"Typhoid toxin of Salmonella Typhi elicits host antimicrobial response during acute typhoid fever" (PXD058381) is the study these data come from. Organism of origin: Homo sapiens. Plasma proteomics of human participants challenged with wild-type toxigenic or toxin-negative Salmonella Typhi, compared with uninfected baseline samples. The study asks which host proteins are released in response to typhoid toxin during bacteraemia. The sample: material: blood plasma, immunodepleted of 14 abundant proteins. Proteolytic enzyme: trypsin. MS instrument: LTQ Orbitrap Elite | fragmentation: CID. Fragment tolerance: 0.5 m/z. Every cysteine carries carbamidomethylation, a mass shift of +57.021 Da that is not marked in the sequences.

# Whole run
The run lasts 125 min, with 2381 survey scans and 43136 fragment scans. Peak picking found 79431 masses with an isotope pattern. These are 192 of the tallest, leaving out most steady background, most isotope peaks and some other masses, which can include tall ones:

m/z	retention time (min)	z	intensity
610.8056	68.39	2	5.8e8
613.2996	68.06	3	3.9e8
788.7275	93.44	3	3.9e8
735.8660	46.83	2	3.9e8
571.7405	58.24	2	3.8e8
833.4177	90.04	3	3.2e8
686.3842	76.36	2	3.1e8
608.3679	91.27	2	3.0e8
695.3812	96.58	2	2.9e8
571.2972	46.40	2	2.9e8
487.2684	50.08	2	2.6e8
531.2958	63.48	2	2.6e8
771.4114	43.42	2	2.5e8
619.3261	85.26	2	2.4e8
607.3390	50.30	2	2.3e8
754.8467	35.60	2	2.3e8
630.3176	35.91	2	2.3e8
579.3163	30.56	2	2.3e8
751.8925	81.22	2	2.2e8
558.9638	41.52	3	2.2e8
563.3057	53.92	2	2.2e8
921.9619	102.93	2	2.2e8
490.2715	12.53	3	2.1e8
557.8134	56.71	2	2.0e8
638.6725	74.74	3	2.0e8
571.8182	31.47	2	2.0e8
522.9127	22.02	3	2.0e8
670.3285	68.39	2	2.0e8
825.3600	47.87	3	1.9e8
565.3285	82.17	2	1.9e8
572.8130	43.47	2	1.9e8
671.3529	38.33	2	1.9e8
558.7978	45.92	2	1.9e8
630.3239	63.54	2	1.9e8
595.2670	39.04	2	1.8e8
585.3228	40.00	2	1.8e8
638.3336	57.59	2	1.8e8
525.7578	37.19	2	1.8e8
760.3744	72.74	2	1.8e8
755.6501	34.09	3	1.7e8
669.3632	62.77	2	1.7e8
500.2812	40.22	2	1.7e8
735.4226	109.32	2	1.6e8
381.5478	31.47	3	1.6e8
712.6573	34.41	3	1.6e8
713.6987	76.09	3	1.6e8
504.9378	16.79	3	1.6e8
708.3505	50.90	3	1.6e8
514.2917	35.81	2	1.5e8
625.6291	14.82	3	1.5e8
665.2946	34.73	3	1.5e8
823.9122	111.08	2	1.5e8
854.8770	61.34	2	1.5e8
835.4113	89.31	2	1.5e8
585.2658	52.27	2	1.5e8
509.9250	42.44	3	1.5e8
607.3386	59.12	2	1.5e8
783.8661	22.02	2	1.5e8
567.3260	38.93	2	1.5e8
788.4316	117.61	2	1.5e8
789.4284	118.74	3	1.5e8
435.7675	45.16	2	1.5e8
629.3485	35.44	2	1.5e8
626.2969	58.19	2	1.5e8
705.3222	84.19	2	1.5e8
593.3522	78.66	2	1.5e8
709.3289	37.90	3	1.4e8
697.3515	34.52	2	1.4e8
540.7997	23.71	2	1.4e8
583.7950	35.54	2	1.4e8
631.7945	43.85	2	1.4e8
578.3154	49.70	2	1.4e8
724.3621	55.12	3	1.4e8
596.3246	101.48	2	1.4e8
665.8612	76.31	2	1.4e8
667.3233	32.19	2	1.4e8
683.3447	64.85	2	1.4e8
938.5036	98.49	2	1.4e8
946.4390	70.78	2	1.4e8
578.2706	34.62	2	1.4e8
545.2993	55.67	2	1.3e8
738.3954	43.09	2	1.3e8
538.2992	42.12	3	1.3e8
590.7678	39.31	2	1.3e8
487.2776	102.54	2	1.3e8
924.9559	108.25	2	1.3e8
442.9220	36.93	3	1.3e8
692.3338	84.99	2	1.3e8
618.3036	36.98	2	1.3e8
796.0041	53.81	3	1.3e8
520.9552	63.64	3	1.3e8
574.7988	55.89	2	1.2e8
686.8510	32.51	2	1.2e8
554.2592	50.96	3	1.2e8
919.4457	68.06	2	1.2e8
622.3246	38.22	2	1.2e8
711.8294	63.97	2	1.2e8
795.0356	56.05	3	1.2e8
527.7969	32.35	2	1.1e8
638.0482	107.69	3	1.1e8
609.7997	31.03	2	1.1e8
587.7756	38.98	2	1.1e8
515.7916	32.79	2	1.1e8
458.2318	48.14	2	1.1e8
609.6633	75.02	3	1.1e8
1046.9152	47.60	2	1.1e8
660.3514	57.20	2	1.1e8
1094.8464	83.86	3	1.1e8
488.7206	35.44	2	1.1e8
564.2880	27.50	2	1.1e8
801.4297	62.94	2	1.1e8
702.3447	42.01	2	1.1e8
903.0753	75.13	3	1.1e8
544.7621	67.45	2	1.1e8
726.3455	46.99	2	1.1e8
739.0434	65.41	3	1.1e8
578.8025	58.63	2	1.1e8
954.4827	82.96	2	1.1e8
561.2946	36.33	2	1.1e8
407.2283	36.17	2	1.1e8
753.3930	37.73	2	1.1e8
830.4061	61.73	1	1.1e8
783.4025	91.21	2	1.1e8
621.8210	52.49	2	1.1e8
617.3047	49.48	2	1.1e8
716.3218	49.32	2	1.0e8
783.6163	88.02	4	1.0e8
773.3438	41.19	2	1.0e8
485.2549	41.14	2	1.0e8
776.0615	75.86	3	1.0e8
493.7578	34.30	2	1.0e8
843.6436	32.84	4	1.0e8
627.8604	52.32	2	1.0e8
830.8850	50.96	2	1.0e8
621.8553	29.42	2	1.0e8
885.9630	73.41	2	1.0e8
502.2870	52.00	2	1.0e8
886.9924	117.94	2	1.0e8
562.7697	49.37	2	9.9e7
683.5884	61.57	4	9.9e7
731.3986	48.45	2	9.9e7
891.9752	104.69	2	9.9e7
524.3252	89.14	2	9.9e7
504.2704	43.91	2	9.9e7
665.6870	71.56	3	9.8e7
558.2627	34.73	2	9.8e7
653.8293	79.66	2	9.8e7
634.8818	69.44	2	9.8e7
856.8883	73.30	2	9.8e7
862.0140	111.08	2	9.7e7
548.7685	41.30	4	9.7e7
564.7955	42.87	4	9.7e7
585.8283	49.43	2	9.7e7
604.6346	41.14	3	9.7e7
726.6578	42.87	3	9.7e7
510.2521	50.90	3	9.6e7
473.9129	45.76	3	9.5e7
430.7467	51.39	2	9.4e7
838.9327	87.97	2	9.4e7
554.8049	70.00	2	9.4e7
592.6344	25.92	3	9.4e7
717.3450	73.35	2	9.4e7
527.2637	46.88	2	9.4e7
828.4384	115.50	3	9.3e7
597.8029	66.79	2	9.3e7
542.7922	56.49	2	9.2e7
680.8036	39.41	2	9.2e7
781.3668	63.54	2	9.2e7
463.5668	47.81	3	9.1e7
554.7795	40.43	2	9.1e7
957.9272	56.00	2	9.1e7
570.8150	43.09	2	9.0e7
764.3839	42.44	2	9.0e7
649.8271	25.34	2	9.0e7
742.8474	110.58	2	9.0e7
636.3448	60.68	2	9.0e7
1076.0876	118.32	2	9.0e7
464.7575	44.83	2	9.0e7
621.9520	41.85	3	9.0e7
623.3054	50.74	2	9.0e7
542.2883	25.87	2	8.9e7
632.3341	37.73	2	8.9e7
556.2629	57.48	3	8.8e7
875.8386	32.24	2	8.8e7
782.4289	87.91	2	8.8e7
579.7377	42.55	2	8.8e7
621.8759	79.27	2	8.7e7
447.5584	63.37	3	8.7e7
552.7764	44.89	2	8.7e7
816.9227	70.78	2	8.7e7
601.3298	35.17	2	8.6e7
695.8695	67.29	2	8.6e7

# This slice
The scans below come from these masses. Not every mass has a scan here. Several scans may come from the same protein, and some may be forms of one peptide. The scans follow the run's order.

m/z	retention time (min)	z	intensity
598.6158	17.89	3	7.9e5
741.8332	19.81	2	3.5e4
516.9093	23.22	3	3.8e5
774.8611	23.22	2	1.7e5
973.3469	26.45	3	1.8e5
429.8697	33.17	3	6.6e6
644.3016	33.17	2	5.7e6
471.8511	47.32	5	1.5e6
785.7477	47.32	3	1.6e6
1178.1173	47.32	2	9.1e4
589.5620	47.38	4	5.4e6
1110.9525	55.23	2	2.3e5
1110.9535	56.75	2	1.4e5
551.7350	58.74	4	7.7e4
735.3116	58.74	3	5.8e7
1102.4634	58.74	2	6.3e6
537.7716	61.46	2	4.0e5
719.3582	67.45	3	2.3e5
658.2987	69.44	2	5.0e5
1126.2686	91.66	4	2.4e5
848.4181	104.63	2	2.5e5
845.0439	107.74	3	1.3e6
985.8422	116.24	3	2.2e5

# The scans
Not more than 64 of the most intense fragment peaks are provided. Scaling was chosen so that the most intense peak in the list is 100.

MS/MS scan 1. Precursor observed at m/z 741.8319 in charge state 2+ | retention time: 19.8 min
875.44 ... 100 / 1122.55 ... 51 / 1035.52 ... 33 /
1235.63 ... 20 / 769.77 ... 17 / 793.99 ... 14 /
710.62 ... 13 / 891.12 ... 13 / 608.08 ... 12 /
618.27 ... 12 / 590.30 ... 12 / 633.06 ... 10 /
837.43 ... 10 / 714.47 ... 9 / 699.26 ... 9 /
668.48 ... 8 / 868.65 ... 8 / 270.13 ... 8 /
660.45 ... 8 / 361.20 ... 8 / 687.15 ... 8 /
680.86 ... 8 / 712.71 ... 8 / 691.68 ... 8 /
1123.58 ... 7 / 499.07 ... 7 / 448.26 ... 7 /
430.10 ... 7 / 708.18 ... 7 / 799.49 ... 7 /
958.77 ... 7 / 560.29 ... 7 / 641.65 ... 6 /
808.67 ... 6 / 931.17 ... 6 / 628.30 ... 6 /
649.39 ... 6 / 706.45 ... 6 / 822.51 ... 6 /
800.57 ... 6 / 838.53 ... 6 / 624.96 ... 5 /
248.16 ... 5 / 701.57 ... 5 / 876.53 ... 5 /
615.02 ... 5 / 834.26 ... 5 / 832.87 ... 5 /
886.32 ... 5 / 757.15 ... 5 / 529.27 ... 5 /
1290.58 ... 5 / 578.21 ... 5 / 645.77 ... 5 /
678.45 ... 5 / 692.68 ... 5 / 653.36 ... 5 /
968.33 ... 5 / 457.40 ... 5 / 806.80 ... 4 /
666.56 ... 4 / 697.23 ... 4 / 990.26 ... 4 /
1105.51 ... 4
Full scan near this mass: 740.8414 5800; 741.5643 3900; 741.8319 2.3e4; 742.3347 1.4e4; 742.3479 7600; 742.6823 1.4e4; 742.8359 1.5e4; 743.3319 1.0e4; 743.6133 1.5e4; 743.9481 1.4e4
What it could be:
#1 SCLSCPENTSTVK (prob. 90%)
Assigned peaks: y6 = 649.39, y8 = 875.44, y9 = 1035.52, y10 = 1122.55, y11 = 1235.63, y11^2 = 618.27, b2 = 248.16, b3 = 361.20, b4 = 448.26, b5 = 608.08, b7 = 834.26, y10-NH3 = 1105.51, b5-H2O = 590.30, b6-H2O = 687.15, y8 M+1 = 876.53, y10 M+1 = 1123.58

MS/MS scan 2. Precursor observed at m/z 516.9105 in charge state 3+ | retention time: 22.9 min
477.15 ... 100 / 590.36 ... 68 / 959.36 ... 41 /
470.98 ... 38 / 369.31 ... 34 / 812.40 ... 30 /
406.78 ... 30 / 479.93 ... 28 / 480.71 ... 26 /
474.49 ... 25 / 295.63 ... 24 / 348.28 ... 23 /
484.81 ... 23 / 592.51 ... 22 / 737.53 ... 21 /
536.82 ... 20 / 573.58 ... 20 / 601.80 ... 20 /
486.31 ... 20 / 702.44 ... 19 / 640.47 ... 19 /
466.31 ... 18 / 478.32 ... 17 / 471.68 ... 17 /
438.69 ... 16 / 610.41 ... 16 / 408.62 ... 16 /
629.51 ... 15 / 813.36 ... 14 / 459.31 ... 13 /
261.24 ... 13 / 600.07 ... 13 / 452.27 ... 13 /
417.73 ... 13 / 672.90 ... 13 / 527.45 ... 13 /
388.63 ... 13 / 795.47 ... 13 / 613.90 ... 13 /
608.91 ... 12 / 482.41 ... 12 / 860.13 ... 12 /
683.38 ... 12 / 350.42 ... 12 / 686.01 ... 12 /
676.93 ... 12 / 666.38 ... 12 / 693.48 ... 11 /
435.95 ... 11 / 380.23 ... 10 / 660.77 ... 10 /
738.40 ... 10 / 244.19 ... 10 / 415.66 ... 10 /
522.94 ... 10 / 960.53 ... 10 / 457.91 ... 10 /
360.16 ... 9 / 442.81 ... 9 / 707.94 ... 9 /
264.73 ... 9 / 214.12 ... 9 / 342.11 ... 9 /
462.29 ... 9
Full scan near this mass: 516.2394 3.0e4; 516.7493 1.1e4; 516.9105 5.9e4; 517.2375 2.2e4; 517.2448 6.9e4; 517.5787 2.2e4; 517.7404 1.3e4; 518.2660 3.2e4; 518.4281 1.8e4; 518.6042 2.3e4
What it could be:
#1 VNKD(-18.01)DEEFIESNK (prob. 40%)
#2 VNKDD(-18.01)EEFIESNK (prob. 35%)
#3 VNKDDE(-18.01)EFIESNK (prob. 10%)
#4 none of these (prob. 15%)
Assigned peaks (best match): y2 = 261.24, y3 = 348.28, y4 = 477.15, y5 = 590.36, y6 = 737.53, y6^2 = 369.31, b2 = 214.12, b6 = 683.38, b7 = 812.40, b7^2 = 406.78, b8 = 959.36, b9^2 = 536.82, y2-NH3 = 244.19, y4-H2O = 459.31, b3 or b6^2 = 342.11, y4 M+1 = 478.32, y6 M+1 = 738.40, b7 M+1 = 813.36, b8 M+1 = 960.53

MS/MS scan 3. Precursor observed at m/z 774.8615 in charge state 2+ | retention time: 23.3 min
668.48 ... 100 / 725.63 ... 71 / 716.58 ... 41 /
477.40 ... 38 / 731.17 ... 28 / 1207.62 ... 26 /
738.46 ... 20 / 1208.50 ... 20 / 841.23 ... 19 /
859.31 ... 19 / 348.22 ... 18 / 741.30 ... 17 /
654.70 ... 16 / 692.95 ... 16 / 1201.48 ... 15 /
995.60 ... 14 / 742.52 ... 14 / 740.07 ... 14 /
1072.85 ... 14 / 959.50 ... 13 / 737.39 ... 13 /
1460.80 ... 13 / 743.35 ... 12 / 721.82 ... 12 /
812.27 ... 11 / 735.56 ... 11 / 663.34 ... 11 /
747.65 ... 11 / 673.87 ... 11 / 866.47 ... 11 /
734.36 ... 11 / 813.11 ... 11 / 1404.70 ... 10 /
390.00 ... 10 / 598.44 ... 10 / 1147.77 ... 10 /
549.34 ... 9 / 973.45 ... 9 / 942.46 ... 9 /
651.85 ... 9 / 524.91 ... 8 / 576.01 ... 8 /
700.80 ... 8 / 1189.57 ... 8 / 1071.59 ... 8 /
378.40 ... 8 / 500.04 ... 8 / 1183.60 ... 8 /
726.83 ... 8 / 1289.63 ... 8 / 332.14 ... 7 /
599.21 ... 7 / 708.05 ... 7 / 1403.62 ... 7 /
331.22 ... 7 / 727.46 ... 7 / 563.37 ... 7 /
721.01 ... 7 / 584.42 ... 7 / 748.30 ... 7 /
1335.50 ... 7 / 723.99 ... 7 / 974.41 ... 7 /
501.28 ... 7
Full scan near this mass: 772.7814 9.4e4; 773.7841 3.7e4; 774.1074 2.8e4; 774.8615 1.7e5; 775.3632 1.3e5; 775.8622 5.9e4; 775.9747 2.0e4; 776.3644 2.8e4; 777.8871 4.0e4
What it could be:
#1 VNKD(-18.01)DEEFIESNK (prob. 50%)
#2 VNKDD(-18.01)EEFIESNK (prob. 40%)
Assigned peaks (best match): y3 = 348.22, y4 = 477.40, y6 = 737.39, y7 = 866.47, y8 = 995.60, y10 = 1207.62, y11 = 1335.50, y11^2 = 668.48, y12^2 = 725.63, b7 = 812.27, b8 = 959.50, b10 = 1201.48, y3-NH3 = 331.22, y10-H2O = 1189.57, y12-H2O^2 = 716.58, b8-NH3 = 942.46, b10-H2O = 1183.60, y10 M+1 = 1208.50

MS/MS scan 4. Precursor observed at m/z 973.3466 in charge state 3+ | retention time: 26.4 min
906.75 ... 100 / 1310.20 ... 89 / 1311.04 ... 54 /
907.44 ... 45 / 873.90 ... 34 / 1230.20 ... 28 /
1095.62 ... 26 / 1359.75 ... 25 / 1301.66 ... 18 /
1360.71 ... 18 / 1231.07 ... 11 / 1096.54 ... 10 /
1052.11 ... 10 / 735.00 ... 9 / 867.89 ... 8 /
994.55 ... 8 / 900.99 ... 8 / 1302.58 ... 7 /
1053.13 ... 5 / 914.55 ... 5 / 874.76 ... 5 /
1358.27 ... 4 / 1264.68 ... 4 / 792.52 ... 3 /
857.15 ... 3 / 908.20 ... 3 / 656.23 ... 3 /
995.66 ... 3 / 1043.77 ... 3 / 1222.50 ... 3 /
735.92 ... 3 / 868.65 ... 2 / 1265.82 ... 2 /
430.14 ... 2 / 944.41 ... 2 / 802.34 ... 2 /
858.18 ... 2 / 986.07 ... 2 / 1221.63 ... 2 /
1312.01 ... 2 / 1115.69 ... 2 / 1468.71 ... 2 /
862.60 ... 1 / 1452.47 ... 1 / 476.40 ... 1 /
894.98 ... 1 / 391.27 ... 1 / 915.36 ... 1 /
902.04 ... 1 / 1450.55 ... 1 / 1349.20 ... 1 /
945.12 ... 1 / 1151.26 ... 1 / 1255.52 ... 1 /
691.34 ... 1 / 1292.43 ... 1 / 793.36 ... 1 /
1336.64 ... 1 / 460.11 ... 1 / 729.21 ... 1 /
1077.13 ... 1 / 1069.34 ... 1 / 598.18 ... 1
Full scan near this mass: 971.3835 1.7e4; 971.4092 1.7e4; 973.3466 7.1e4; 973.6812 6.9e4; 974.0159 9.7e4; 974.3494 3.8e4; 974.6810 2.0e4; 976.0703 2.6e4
What it could be:
#1 SLVCN(-17.03)GDSDCDEDSADEDRCEDSER (prob. 70%)
#2 none of these (prob. 30%)
Assigned peaks: y12^2 = 735.00, y13^2 = 792.52, y14^2 = 857.15, y15^2 = 914.55, y16^2 = 994.55, y17^2 = 1052.11, y18^2 = 1095.62, y21^2 = 1230.20, y22^2 = 1310.20, y22^3 = 873.90, y23^2 = 1359.75, y23^3 = 906.75, y24^3 = 944.41, b22^2 = 1264.68, y22-H2O^3 = 867.89

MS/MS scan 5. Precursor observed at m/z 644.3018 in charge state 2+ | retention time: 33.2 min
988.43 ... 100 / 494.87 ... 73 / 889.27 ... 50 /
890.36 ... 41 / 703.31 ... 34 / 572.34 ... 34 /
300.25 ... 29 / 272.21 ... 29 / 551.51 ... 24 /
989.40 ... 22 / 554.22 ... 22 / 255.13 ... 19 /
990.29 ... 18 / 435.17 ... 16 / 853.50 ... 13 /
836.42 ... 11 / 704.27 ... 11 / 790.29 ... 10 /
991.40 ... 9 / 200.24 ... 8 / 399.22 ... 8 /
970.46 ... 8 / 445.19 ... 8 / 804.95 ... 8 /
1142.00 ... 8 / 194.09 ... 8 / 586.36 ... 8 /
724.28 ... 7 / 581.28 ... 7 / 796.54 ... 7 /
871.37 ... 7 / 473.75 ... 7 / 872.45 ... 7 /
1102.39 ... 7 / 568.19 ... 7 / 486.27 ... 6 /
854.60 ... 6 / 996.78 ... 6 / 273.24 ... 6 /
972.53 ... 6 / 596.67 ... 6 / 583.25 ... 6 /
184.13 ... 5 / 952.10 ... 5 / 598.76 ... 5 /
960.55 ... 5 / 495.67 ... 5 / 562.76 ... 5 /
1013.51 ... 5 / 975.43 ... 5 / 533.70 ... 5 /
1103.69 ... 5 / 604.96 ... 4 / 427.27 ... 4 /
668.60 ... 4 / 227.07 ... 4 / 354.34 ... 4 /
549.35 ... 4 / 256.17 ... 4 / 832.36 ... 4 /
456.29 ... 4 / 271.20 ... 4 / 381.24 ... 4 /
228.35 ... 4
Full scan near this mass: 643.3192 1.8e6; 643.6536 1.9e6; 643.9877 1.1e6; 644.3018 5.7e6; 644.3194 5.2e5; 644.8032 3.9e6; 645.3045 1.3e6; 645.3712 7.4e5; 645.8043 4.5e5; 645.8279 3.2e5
What it could be:
#1 WLVGEMHCQK (prob. 99%)
Assigned peaks: y3 = 435.17, y4 = 572.34, y5 = 703.31, y6 = 832.36, y7 = 889.27, y7^2 = 445.19, y8 = 988.43, y8^2 = 494.87, y9^2 = 551.51, b2 = 300.25, b3 = 399.22, b4 = 456.29, b7 = 853.50, b8 = 1013.51, y4-H2O = 554.22, y7-H2O = 871.37, y8-H2O = 970.46, b3-H2O = 381.24, a2 = 272.21, y5 M+1 = 704.27, b7 M+1 = 854.60, y8 M+1 = 989.40

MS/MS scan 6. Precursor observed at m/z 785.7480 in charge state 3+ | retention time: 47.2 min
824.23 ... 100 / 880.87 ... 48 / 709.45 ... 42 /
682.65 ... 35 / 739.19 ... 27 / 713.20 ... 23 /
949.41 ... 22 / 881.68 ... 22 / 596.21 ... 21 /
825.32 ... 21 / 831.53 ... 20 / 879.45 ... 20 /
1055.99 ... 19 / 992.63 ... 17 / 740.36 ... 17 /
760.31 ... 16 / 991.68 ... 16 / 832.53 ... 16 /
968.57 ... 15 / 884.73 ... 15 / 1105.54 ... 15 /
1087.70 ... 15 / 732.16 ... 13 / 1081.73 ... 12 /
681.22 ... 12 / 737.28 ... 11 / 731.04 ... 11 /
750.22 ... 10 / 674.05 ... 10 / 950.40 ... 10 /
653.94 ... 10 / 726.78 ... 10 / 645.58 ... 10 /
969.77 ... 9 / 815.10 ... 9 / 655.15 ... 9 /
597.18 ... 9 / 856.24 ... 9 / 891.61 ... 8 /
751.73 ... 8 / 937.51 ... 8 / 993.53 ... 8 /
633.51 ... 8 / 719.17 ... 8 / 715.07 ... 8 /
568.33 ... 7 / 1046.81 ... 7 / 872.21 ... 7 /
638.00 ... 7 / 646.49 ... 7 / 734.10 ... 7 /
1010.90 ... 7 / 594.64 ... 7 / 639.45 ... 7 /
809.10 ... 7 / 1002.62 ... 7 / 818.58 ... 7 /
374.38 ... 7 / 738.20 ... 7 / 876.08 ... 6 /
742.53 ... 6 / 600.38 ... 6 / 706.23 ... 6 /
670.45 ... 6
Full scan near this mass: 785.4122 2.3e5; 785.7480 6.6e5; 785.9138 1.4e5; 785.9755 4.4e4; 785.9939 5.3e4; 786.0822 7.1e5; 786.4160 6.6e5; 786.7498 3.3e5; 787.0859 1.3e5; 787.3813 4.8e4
What it could be:
#1 AEEEHLGILGPQLHADVGDKVK (prob. 99%)
Assigned peaks: y3 = 374.38, y6 = 645.58, y7 = 760.31, y8 = 831.53, y9 = 968.57, y10 = 1081.73, y12^2 = 653.94, y13^2 = 682.65, y14^2 = 739.19, y16^2 = 824.23, y17^2 = 880.87, y18^2 = 949.41, b5 = 596.21, b6 = 709.45, b8 = 879.45, b9 = 992.63, b12^2 = 638.00, b16^2 = 856.24, b19^2 = 991.68, b20^2 = 1055.99, b21^2 = 1105.54, b21^3 = 737.28, y7-H2O = 742.53, a5 = 568.33, b5 M+1 = 597.18, b9 M+1 = 993.53

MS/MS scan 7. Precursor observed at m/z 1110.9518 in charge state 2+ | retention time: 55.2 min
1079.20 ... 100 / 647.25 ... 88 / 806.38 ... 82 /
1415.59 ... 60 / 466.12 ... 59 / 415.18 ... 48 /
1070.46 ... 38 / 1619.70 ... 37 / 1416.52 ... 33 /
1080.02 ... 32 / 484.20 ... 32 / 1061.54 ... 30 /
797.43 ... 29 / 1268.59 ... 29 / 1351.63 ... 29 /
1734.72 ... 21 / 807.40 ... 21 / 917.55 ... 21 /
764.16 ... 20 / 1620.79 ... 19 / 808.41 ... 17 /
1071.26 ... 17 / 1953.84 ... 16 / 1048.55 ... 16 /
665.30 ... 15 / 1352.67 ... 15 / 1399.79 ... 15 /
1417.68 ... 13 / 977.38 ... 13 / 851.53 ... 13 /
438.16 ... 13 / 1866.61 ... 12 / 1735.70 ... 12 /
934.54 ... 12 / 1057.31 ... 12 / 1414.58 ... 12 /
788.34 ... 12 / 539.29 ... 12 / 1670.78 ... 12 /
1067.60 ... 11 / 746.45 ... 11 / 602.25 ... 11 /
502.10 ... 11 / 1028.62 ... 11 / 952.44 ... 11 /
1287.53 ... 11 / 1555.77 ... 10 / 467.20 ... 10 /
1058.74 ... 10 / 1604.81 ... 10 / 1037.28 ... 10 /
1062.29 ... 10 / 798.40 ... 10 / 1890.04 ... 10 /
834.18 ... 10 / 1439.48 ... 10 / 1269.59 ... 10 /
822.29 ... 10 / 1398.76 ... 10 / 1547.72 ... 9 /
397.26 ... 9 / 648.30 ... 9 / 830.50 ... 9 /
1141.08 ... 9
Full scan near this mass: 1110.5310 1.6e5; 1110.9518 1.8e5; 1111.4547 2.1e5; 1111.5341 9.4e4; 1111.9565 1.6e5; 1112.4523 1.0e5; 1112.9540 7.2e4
What it could be:
#1 MHSMN(+0.98)GFM(+15.99)YGNQPGLTMCK (prob. 75%)
#2 MHSMNGFM(+15.99)YGN(+0.98)QPGLTMCK (prob. 15%)
Assigned peaks (best match): y3 = 438.16, y4 = 539.29, y7 = 806.38, y8 = 934.54, y9 = 1048.55, y11 = 1268.59, y12 = 1415.59, y14 = 1619.70, y15 = 1734.72, y17^2 = 977.38, b5 = 602.25, b11 = 1287.53, b7-H2O or y7-H2O = 788.34, y7 M+1 = 807.40, y11 M+1 = 1269.59, y12 M+1 = 1416.52, y14 M+1 = 1620.79, y15 M+1 = 1735.70

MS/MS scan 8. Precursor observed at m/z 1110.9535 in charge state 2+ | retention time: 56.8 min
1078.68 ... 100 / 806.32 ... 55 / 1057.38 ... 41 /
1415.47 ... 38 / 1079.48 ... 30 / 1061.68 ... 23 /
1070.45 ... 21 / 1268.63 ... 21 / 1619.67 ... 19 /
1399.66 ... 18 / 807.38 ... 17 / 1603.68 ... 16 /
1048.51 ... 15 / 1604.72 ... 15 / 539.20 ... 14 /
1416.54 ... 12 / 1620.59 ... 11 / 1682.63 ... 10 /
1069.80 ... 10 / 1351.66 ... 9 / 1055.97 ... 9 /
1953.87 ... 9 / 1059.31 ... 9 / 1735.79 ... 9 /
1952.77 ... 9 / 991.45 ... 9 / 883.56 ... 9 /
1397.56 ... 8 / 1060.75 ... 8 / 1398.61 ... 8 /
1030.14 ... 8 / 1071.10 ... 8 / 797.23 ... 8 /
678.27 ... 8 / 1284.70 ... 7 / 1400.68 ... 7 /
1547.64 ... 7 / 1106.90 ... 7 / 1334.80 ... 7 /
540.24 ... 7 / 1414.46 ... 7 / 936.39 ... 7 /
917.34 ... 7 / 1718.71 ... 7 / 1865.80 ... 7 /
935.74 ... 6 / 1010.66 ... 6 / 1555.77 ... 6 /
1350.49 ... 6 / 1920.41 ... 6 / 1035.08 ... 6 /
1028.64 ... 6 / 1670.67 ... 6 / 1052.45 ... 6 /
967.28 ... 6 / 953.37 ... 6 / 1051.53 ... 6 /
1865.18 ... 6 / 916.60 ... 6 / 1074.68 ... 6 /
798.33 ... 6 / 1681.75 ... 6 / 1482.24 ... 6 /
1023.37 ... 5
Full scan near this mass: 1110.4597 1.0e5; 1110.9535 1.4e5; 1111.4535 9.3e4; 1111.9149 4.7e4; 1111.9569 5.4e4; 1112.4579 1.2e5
What it could be:
#1 MHSM(+15.99)N(+0.98)GFMYGNQPGLTMCK (prob. 98%)
Assigned peaks: y4 = 539.20, y7 = 806.32, y9 = 1048.51, y11 = 1268.63, y12 = 1399.66, y14 = 1603.68, y15 = 1718.71, y16 = 1865.80, y17 = 1952.77, b8 = 953.37, b12 = 1415.47, b15 = 1682.63, y8-NH3 = 917.34, b8-NH3 = 936.39, b12-H2O = 1397.56, y7 M+1 = 807.38, b12-H2O M+1 = 1398.61, y12 M+1 = 1400.68, b12 M+1 = 1416.54, y14 M+1 = 1604.72, y17 M+1 = 1953.87

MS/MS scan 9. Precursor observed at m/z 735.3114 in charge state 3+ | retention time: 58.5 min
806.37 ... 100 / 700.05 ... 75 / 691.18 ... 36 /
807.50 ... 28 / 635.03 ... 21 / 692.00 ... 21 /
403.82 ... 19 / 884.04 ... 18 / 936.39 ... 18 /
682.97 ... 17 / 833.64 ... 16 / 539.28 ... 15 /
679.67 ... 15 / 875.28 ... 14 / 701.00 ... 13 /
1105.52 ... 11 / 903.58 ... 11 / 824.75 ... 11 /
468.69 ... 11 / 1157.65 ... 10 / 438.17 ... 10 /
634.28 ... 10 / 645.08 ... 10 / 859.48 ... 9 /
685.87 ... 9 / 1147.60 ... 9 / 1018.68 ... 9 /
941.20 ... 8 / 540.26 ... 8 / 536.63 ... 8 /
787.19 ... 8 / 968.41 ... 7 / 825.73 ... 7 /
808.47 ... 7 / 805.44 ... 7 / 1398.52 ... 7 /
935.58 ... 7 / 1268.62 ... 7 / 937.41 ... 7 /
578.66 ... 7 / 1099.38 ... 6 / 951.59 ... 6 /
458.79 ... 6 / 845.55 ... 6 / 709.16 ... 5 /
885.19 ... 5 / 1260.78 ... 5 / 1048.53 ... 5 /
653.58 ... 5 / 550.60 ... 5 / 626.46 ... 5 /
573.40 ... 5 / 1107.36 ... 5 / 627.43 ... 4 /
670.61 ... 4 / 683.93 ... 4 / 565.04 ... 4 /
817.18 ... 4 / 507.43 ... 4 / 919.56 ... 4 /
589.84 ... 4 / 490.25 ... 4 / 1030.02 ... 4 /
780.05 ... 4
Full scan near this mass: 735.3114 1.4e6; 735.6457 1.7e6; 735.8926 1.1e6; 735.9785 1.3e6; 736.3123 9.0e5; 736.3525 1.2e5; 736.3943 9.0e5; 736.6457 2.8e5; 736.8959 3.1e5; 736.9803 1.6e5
Compared with scan 8, this peptide measures about 16.98 Da lighter. Recurring here: that scan's y4, y7, y9 and y11. Moved by the same mass: scan 8's b8 to 936.39, b12 to 1398.52.
What it could be:
#1 MHSMNGFMYGNQPGLTMCK (prob. 99%)
Assigned peaks: y3 = 438.17, y4 = 539.28, y7 = 806.37, y7^2 = 403.82, y9 = 1048.53, y10 = 1105.52, y11 = 1268.62, y11^2 = 635.03, y15^2 = 859.48, y17^2 = 968.41, b7 = 805.44, b8 = 936.39, b8^2 = 468.69, b9 = 1099.38, b10^2 = 578.66, b12 = 1398.52, b12^2 = 700.05, b15^2 = 833.64, b16^2 = 884.04, y5-H2O = 634.28, y7 M+1 = 807.50, b8 M+1 = 937.41

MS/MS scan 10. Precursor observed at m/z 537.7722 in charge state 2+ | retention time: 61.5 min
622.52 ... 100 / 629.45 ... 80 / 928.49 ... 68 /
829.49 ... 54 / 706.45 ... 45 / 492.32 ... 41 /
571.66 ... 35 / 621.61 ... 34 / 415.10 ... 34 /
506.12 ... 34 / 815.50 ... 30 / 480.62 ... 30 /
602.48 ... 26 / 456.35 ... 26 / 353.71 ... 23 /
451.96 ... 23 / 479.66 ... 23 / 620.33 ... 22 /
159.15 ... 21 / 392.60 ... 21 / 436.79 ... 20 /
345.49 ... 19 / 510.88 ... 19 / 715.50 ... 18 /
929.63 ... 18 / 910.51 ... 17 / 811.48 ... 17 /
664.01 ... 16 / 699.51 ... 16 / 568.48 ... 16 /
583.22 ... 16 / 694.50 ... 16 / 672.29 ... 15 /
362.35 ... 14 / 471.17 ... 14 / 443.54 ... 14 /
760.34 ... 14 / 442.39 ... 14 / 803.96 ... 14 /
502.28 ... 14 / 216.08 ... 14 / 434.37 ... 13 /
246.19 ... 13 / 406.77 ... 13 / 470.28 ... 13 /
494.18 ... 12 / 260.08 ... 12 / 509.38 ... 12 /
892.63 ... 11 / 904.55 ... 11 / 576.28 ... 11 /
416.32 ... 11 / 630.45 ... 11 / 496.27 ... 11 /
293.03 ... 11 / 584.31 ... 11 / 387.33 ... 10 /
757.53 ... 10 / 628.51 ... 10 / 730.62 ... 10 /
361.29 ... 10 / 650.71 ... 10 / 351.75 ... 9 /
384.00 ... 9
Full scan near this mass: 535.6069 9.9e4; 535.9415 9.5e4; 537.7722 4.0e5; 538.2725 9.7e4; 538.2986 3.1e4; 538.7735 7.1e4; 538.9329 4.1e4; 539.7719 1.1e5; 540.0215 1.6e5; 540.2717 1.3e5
What it could be:
#1 (+27.99)-SSGWHFVVK (prob. 60%)
#2 SS(+27.99)GWHFVVK (prob. 20%)
#3 S(+27.99)SGWHFVVK (prob. 5%)
Assigned peaks (best match): y2 = 246.19, y4 = 492.32, y5 = 629.45, y6 = 815.50, y7^2 = 436.79, b3 = 260.08, b5 = 583.22, b7 = 829.49, b8 = 928.49, b7-H2O = 811.48, b8-H2O = 910.51, W immonium = 159.15, y5 M+1 = 630.45, b8 M+1 = 929.63

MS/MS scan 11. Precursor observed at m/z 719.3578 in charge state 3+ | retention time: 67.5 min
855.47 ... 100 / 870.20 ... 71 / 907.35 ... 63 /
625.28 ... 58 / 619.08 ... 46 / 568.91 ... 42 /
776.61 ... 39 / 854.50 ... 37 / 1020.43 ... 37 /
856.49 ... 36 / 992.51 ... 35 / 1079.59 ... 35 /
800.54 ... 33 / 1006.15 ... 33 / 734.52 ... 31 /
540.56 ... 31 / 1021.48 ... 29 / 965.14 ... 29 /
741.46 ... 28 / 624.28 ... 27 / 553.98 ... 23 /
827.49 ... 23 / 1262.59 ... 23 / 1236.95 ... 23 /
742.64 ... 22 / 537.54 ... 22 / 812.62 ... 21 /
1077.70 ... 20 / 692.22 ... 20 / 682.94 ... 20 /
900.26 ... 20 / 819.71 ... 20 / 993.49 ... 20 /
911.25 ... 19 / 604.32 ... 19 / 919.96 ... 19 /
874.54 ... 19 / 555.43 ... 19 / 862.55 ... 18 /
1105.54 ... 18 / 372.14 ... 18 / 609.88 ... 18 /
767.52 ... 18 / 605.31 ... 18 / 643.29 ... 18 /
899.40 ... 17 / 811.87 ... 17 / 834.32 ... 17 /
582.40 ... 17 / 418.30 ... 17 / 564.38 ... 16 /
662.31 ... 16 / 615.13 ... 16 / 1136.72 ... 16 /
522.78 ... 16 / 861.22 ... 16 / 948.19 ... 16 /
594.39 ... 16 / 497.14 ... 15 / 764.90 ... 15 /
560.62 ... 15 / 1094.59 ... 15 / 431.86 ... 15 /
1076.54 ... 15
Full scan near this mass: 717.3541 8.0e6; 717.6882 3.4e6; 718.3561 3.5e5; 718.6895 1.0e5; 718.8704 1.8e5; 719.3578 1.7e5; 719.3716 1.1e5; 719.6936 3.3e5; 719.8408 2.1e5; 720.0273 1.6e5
What it could be:
#1 (+27.99)-AEEEHLGILGPQLHADVGDK (prob. 80%)
#2 none of these (prob. 20%)
Assigned peaks: y4 = 418.30, y6 = 604.32, y7 = 741.46, y8 = 854.50, y10 = 1079.59, y10^2 = 540.56, y11 = 1136.72, y11^2 = 568.91, y12^2 = 625.28, y17^2 = 900.26, b5 = 624.28, b8 = 907.35, b9 = 1020.43, b10 = 1077.70, b15^2 = 812.62, b16^2 = 870.20, b17^2 = 919.96, b18^2 = 948.19, b9 M+1 = 1021.48

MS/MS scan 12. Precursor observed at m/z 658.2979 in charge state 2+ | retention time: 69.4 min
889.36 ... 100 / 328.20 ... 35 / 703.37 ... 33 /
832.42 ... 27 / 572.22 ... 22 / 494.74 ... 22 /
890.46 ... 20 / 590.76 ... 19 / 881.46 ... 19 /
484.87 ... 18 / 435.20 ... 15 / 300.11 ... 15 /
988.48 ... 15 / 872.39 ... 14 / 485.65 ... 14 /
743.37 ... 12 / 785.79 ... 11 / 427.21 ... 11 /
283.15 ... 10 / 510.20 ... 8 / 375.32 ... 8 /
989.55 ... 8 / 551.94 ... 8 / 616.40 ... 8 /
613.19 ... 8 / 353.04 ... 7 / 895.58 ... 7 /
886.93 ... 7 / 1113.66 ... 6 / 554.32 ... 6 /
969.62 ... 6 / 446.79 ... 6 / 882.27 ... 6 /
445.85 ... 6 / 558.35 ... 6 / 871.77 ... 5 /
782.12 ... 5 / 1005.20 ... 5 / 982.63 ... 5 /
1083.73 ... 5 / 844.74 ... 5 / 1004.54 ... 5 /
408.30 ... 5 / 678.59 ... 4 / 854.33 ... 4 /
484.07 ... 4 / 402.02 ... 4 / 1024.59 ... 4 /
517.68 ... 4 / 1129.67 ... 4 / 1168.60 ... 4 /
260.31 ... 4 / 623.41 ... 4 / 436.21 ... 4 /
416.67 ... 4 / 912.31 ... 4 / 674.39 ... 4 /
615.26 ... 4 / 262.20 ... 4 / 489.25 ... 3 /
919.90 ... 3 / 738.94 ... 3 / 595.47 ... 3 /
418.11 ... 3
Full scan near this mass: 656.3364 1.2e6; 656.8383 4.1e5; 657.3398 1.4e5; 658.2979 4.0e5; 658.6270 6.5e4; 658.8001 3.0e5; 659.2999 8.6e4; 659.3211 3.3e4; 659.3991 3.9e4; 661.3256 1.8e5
Relative to scan 5, the neutral mass is about 27.99 Da heavier. Recurring here: scan 5's y3, y4, y5, y6, y7, y8 and y8^2. Shifted by that mass: scan 5's b2 to 328.20, b3 to 427.21, b7 to 881.46.
What it could be:
#1 (+27.99)-WLVGEMHCQK (prob. 85%)
#2 none of these (prob. 15%)
Assigned peaks: y3 = 435.20, y4 = 572.22, y5 = 703.37, y6 = 832.42, y6^2 = 416.67, y7 = 889.36, y8 = 988.48, y8^2 = 494.74, b2 = 328.20, b3 = 427.21, b7 = 881.46, y3-NH3 = 418.11, y4-H2O = 554.32, y7-NH3 = 872.39, a2 = 300.11, y3 M+1 = 436.21, b7 M+1 = 882.27, y7 M+1 = 890.46, y8 M+1 = 989.55

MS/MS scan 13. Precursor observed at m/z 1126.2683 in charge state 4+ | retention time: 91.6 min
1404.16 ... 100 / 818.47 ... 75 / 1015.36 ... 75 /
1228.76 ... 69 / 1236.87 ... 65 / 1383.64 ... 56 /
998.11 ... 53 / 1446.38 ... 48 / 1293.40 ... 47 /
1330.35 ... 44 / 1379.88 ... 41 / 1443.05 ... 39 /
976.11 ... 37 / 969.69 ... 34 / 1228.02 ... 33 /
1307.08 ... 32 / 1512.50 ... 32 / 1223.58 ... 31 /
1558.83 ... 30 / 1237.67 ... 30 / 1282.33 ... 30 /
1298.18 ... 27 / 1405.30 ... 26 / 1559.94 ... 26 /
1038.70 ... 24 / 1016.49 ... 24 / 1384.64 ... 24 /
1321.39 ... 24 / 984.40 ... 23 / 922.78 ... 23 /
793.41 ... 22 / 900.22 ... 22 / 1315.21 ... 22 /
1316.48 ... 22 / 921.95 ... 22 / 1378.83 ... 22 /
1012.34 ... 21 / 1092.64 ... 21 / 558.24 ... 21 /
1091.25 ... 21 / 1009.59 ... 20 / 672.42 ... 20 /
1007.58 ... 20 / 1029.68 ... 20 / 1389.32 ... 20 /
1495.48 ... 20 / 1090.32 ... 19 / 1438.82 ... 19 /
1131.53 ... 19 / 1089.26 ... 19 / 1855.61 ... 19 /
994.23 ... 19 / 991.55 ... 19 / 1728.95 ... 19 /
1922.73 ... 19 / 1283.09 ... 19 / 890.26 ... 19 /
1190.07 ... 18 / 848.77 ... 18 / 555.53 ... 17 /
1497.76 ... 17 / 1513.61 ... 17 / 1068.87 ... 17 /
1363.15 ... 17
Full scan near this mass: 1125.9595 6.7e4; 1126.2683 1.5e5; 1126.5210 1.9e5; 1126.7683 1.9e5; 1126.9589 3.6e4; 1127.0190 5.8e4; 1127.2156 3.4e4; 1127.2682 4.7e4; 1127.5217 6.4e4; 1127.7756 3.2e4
What it could be:
#1 RDTANLFPQTSLTLHM(+15.99)WPDTEGTFN(+0.98)VECLTTDHYTGGMK (prob. 65%)
#2 RDTANLFPQTSLTLHM(+15.99)WPDTEGTFNVECLTTDHYTGGMK as its M+1 isotope (prob. 25%)
Assigned peaks (best match): y7 = 793.41, y9 = 1009.59, y11 = 1223.58, y12 = 1383.64, y13 = 1512.50, y20^2 = 1131.53, y23^2 = 1330.35, y24^2 = 1404.16, y28^3 = 1091.25, b5 = 558.24, b7 = 818.47, b14 = 1558.83, b15^2 = 848.77, b16^2 = 921.95, b17^2 = 1015.36, b23^2 = 1315.21, b25^2 = 1446.38, b32^2 = 1855.61, b24-H2O^2 = 1379.88, y12 M+1 = 1384.64, y13 M+1 = 1513.61, b14 M+1 = 1559.94

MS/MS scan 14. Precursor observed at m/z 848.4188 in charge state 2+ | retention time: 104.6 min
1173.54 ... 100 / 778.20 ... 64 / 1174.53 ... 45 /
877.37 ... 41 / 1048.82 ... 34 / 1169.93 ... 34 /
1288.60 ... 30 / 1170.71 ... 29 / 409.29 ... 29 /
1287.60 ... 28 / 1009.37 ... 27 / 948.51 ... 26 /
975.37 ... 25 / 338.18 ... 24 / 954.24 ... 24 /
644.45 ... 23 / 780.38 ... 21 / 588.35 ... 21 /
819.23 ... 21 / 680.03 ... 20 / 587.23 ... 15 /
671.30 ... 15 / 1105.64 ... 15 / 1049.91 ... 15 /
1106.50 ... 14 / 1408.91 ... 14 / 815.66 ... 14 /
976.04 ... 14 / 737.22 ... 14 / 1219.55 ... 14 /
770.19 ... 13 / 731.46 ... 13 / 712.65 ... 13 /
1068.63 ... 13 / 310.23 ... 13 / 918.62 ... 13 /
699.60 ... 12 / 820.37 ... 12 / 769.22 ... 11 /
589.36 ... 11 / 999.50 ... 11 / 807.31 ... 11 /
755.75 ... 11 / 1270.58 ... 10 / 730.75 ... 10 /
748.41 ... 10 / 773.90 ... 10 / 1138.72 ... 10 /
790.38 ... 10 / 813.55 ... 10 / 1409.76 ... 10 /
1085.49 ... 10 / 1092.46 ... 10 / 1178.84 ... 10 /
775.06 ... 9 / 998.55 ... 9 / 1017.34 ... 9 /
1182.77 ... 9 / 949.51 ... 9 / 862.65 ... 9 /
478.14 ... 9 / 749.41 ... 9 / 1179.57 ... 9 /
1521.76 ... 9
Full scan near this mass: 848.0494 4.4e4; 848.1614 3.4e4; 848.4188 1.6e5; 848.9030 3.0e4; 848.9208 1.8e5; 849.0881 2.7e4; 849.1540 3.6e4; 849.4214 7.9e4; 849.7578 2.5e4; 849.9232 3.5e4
What it could be:
#1 (+27.99)-LPVANPQACENWLR (prob. 90%)
Assigned peaks: y4 = 588.35, y6 = 877.37, y7 = 948.51, y9 = 1173.54, y10 = 1287.60, y10^2 = 644.45, y11^2 = 680.03, y13^2 = 778.20, b3 = 338.18, b4 = 409.29, b7 = 748.41, b13 = 1521.76, y10-NH3 = 1270.58, b7-NH3 = 731.46, a3 = 310.23, y7 M+1 = 949.51, y9 M+1 = 1174.53

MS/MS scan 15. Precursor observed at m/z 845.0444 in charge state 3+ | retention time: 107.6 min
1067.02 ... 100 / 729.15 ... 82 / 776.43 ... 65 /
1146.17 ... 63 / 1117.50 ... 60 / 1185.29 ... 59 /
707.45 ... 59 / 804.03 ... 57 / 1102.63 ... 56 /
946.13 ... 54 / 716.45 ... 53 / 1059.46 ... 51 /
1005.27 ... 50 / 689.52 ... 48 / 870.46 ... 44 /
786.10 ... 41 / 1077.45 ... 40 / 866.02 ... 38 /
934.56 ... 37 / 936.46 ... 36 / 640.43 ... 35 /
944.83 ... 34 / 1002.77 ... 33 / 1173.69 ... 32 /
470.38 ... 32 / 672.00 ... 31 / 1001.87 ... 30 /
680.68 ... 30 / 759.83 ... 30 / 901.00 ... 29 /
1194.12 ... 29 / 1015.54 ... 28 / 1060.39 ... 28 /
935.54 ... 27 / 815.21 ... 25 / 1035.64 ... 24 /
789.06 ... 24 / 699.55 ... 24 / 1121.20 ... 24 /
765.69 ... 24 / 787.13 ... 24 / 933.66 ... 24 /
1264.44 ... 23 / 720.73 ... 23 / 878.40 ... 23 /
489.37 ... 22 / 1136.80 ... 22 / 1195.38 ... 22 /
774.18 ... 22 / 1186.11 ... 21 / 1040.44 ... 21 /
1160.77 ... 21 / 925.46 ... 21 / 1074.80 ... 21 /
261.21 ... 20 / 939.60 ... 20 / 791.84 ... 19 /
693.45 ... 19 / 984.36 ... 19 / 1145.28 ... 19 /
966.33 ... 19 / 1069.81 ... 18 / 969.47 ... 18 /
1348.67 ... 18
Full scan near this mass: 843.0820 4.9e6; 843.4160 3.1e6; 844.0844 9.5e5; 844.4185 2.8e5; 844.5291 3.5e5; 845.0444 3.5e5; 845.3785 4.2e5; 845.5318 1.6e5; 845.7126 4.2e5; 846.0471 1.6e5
What it could be: unassigned

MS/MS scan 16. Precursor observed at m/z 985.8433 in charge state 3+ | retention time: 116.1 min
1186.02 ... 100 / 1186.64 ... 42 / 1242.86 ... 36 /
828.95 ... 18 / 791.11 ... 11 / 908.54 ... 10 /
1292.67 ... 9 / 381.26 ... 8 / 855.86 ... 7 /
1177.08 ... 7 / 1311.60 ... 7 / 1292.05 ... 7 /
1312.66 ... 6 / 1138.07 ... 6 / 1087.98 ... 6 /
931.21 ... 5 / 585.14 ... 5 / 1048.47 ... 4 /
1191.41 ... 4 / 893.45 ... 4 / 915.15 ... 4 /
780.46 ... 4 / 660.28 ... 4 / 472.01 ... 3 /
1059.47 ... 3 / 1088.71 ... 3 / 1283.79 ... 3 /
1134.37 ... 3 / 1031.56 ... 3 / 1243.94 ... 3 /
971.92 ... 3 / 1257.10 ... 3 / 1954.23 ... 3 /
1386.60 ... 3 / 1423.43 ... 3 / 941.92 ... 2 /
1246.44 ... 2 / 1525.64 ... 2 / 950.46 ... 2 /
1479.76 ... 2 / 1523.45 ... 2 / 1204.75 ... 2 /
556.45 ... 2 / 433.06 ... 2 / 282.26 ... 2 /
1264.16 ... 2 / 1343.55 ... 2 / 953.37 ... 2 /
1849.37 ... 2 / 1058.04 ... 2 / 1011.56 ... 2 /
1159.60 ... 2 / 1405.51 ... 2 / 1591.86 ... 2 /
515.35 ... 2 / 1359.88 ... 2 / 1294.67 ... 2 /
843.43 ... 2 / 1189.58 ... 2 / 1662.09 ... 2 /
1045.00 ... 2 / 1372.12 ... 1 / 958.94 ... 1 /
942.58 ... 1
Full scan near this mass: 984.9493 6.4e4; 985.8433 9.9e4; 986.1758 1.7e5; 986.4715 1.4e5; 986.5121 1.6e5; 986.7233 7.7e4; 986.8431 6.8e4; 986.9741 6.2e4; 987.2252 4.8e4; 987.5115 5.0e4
What it could be:
#1 (+27.99)-IACVLPVLMDGIQSHPQKPFYTVGEK (prob. 35%)
#2 none of these (prob. 65%)
Assigned peaks: y16^2 = 908.54, y18^2 = 1031.56, y19^2 = 1087.98, y20^2 = 1138.07, y21^2 = 1186.02, y21^3 = 791.11, y22^2 = 1242.86, y22^3 = 828.95, y23^2 = 1292.05, y24^3 = 915.15, b5 = 585.14, b14 = 1525.64, y21-H2O^2 = 1177.08

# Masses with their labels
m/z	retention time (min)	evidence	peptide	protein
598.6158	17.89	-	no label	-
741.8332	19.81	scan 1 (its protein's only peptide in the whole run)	SCLSCPENTSTVK	SVEP1 (rests on one peptide)
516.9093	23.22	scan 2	VNKD(-18.01)DEEFIESNK (site uncertain)	CP
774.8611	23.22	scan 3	VNKD(-18.01)DEEFIESNK (site uncertain)	CP
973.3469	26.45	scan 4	SLVCN(-17.03)GDSDCDEDSADEDRCEDSER (uncertain)	C7, if the peptide is right
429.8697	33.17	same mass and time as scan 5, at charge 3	WLVGEMHCQK	C7
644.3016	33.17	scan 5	WLVGEMHCQK	C7
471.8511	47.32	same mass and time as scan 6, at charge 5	AEEEHLGILGPQLHADVGDKVK	CP
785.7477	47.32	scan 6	AEEEHLGILGPQLHADVGDKVK	CP
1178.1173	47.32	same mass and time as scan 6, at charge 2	AEEEHLGILGPQLHADVGDKVK	CP
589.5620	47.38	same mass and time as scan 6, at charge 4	AEEEHLGILGPQLHADVGDKVK	CP
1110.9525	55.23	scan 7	MHSMN(+0.98)GFM(+15.99)YGNQPGLTMCK (site uncertain)	CP
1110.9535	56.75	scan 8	MHSM(+15.99)N(+0.98)GFMYGNQPGLTMCK	CP
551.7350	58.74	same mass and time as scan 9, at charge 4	MHSMNGFMYGNQPGLTMCK	CP
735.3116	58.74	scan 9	MHSMNGFMYGNQPGLTMCK	CP
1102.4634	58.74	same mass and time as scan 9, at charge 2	MHSMNGFMYGNQPGLTMCK	CP
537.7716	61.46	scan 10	(+27.99)-SSGWHFVVK (site uncertain)	C7
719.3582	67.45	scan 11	(+27.99)-AEEEHLGILGPQLHADVGDK (uncertain)	CP, if the peptide is right
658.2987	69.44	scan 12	(+27.99)-WLVGEMHCQK	C7
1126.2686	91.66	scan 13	RDTANLFPQTSLTLHM(+15.99)WPDTEGTFN(+0.98)VECLTTDHYTGGMK (modification uncertain)	CP
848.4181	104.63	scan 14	(+27.99)-LPVANPQACENWLR	C1R
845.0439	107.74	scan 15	no label	-
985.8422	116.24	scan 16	(+27.99)-IACVLPVLMDGIQSHPQKPFYTVGEK (only a guess)	C7, if the peptide is right

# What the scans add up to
- Scans 2, 3, 6, 7, 8, 9 and 13: 4 peptides of Ceruloplasmin (CP, P00450). These scans cover residues 620-638, 672-710, 800-821 and 945-957 of its 1065 residues. Scan 11 may belong here too.
- Scans 5, 10 and 12: 2 peptides of Complement component C7 (C7, P10643). These scans cover residues 339-347 and 619-628 of its 843 residues. Scans 4 and 16 may belong here too.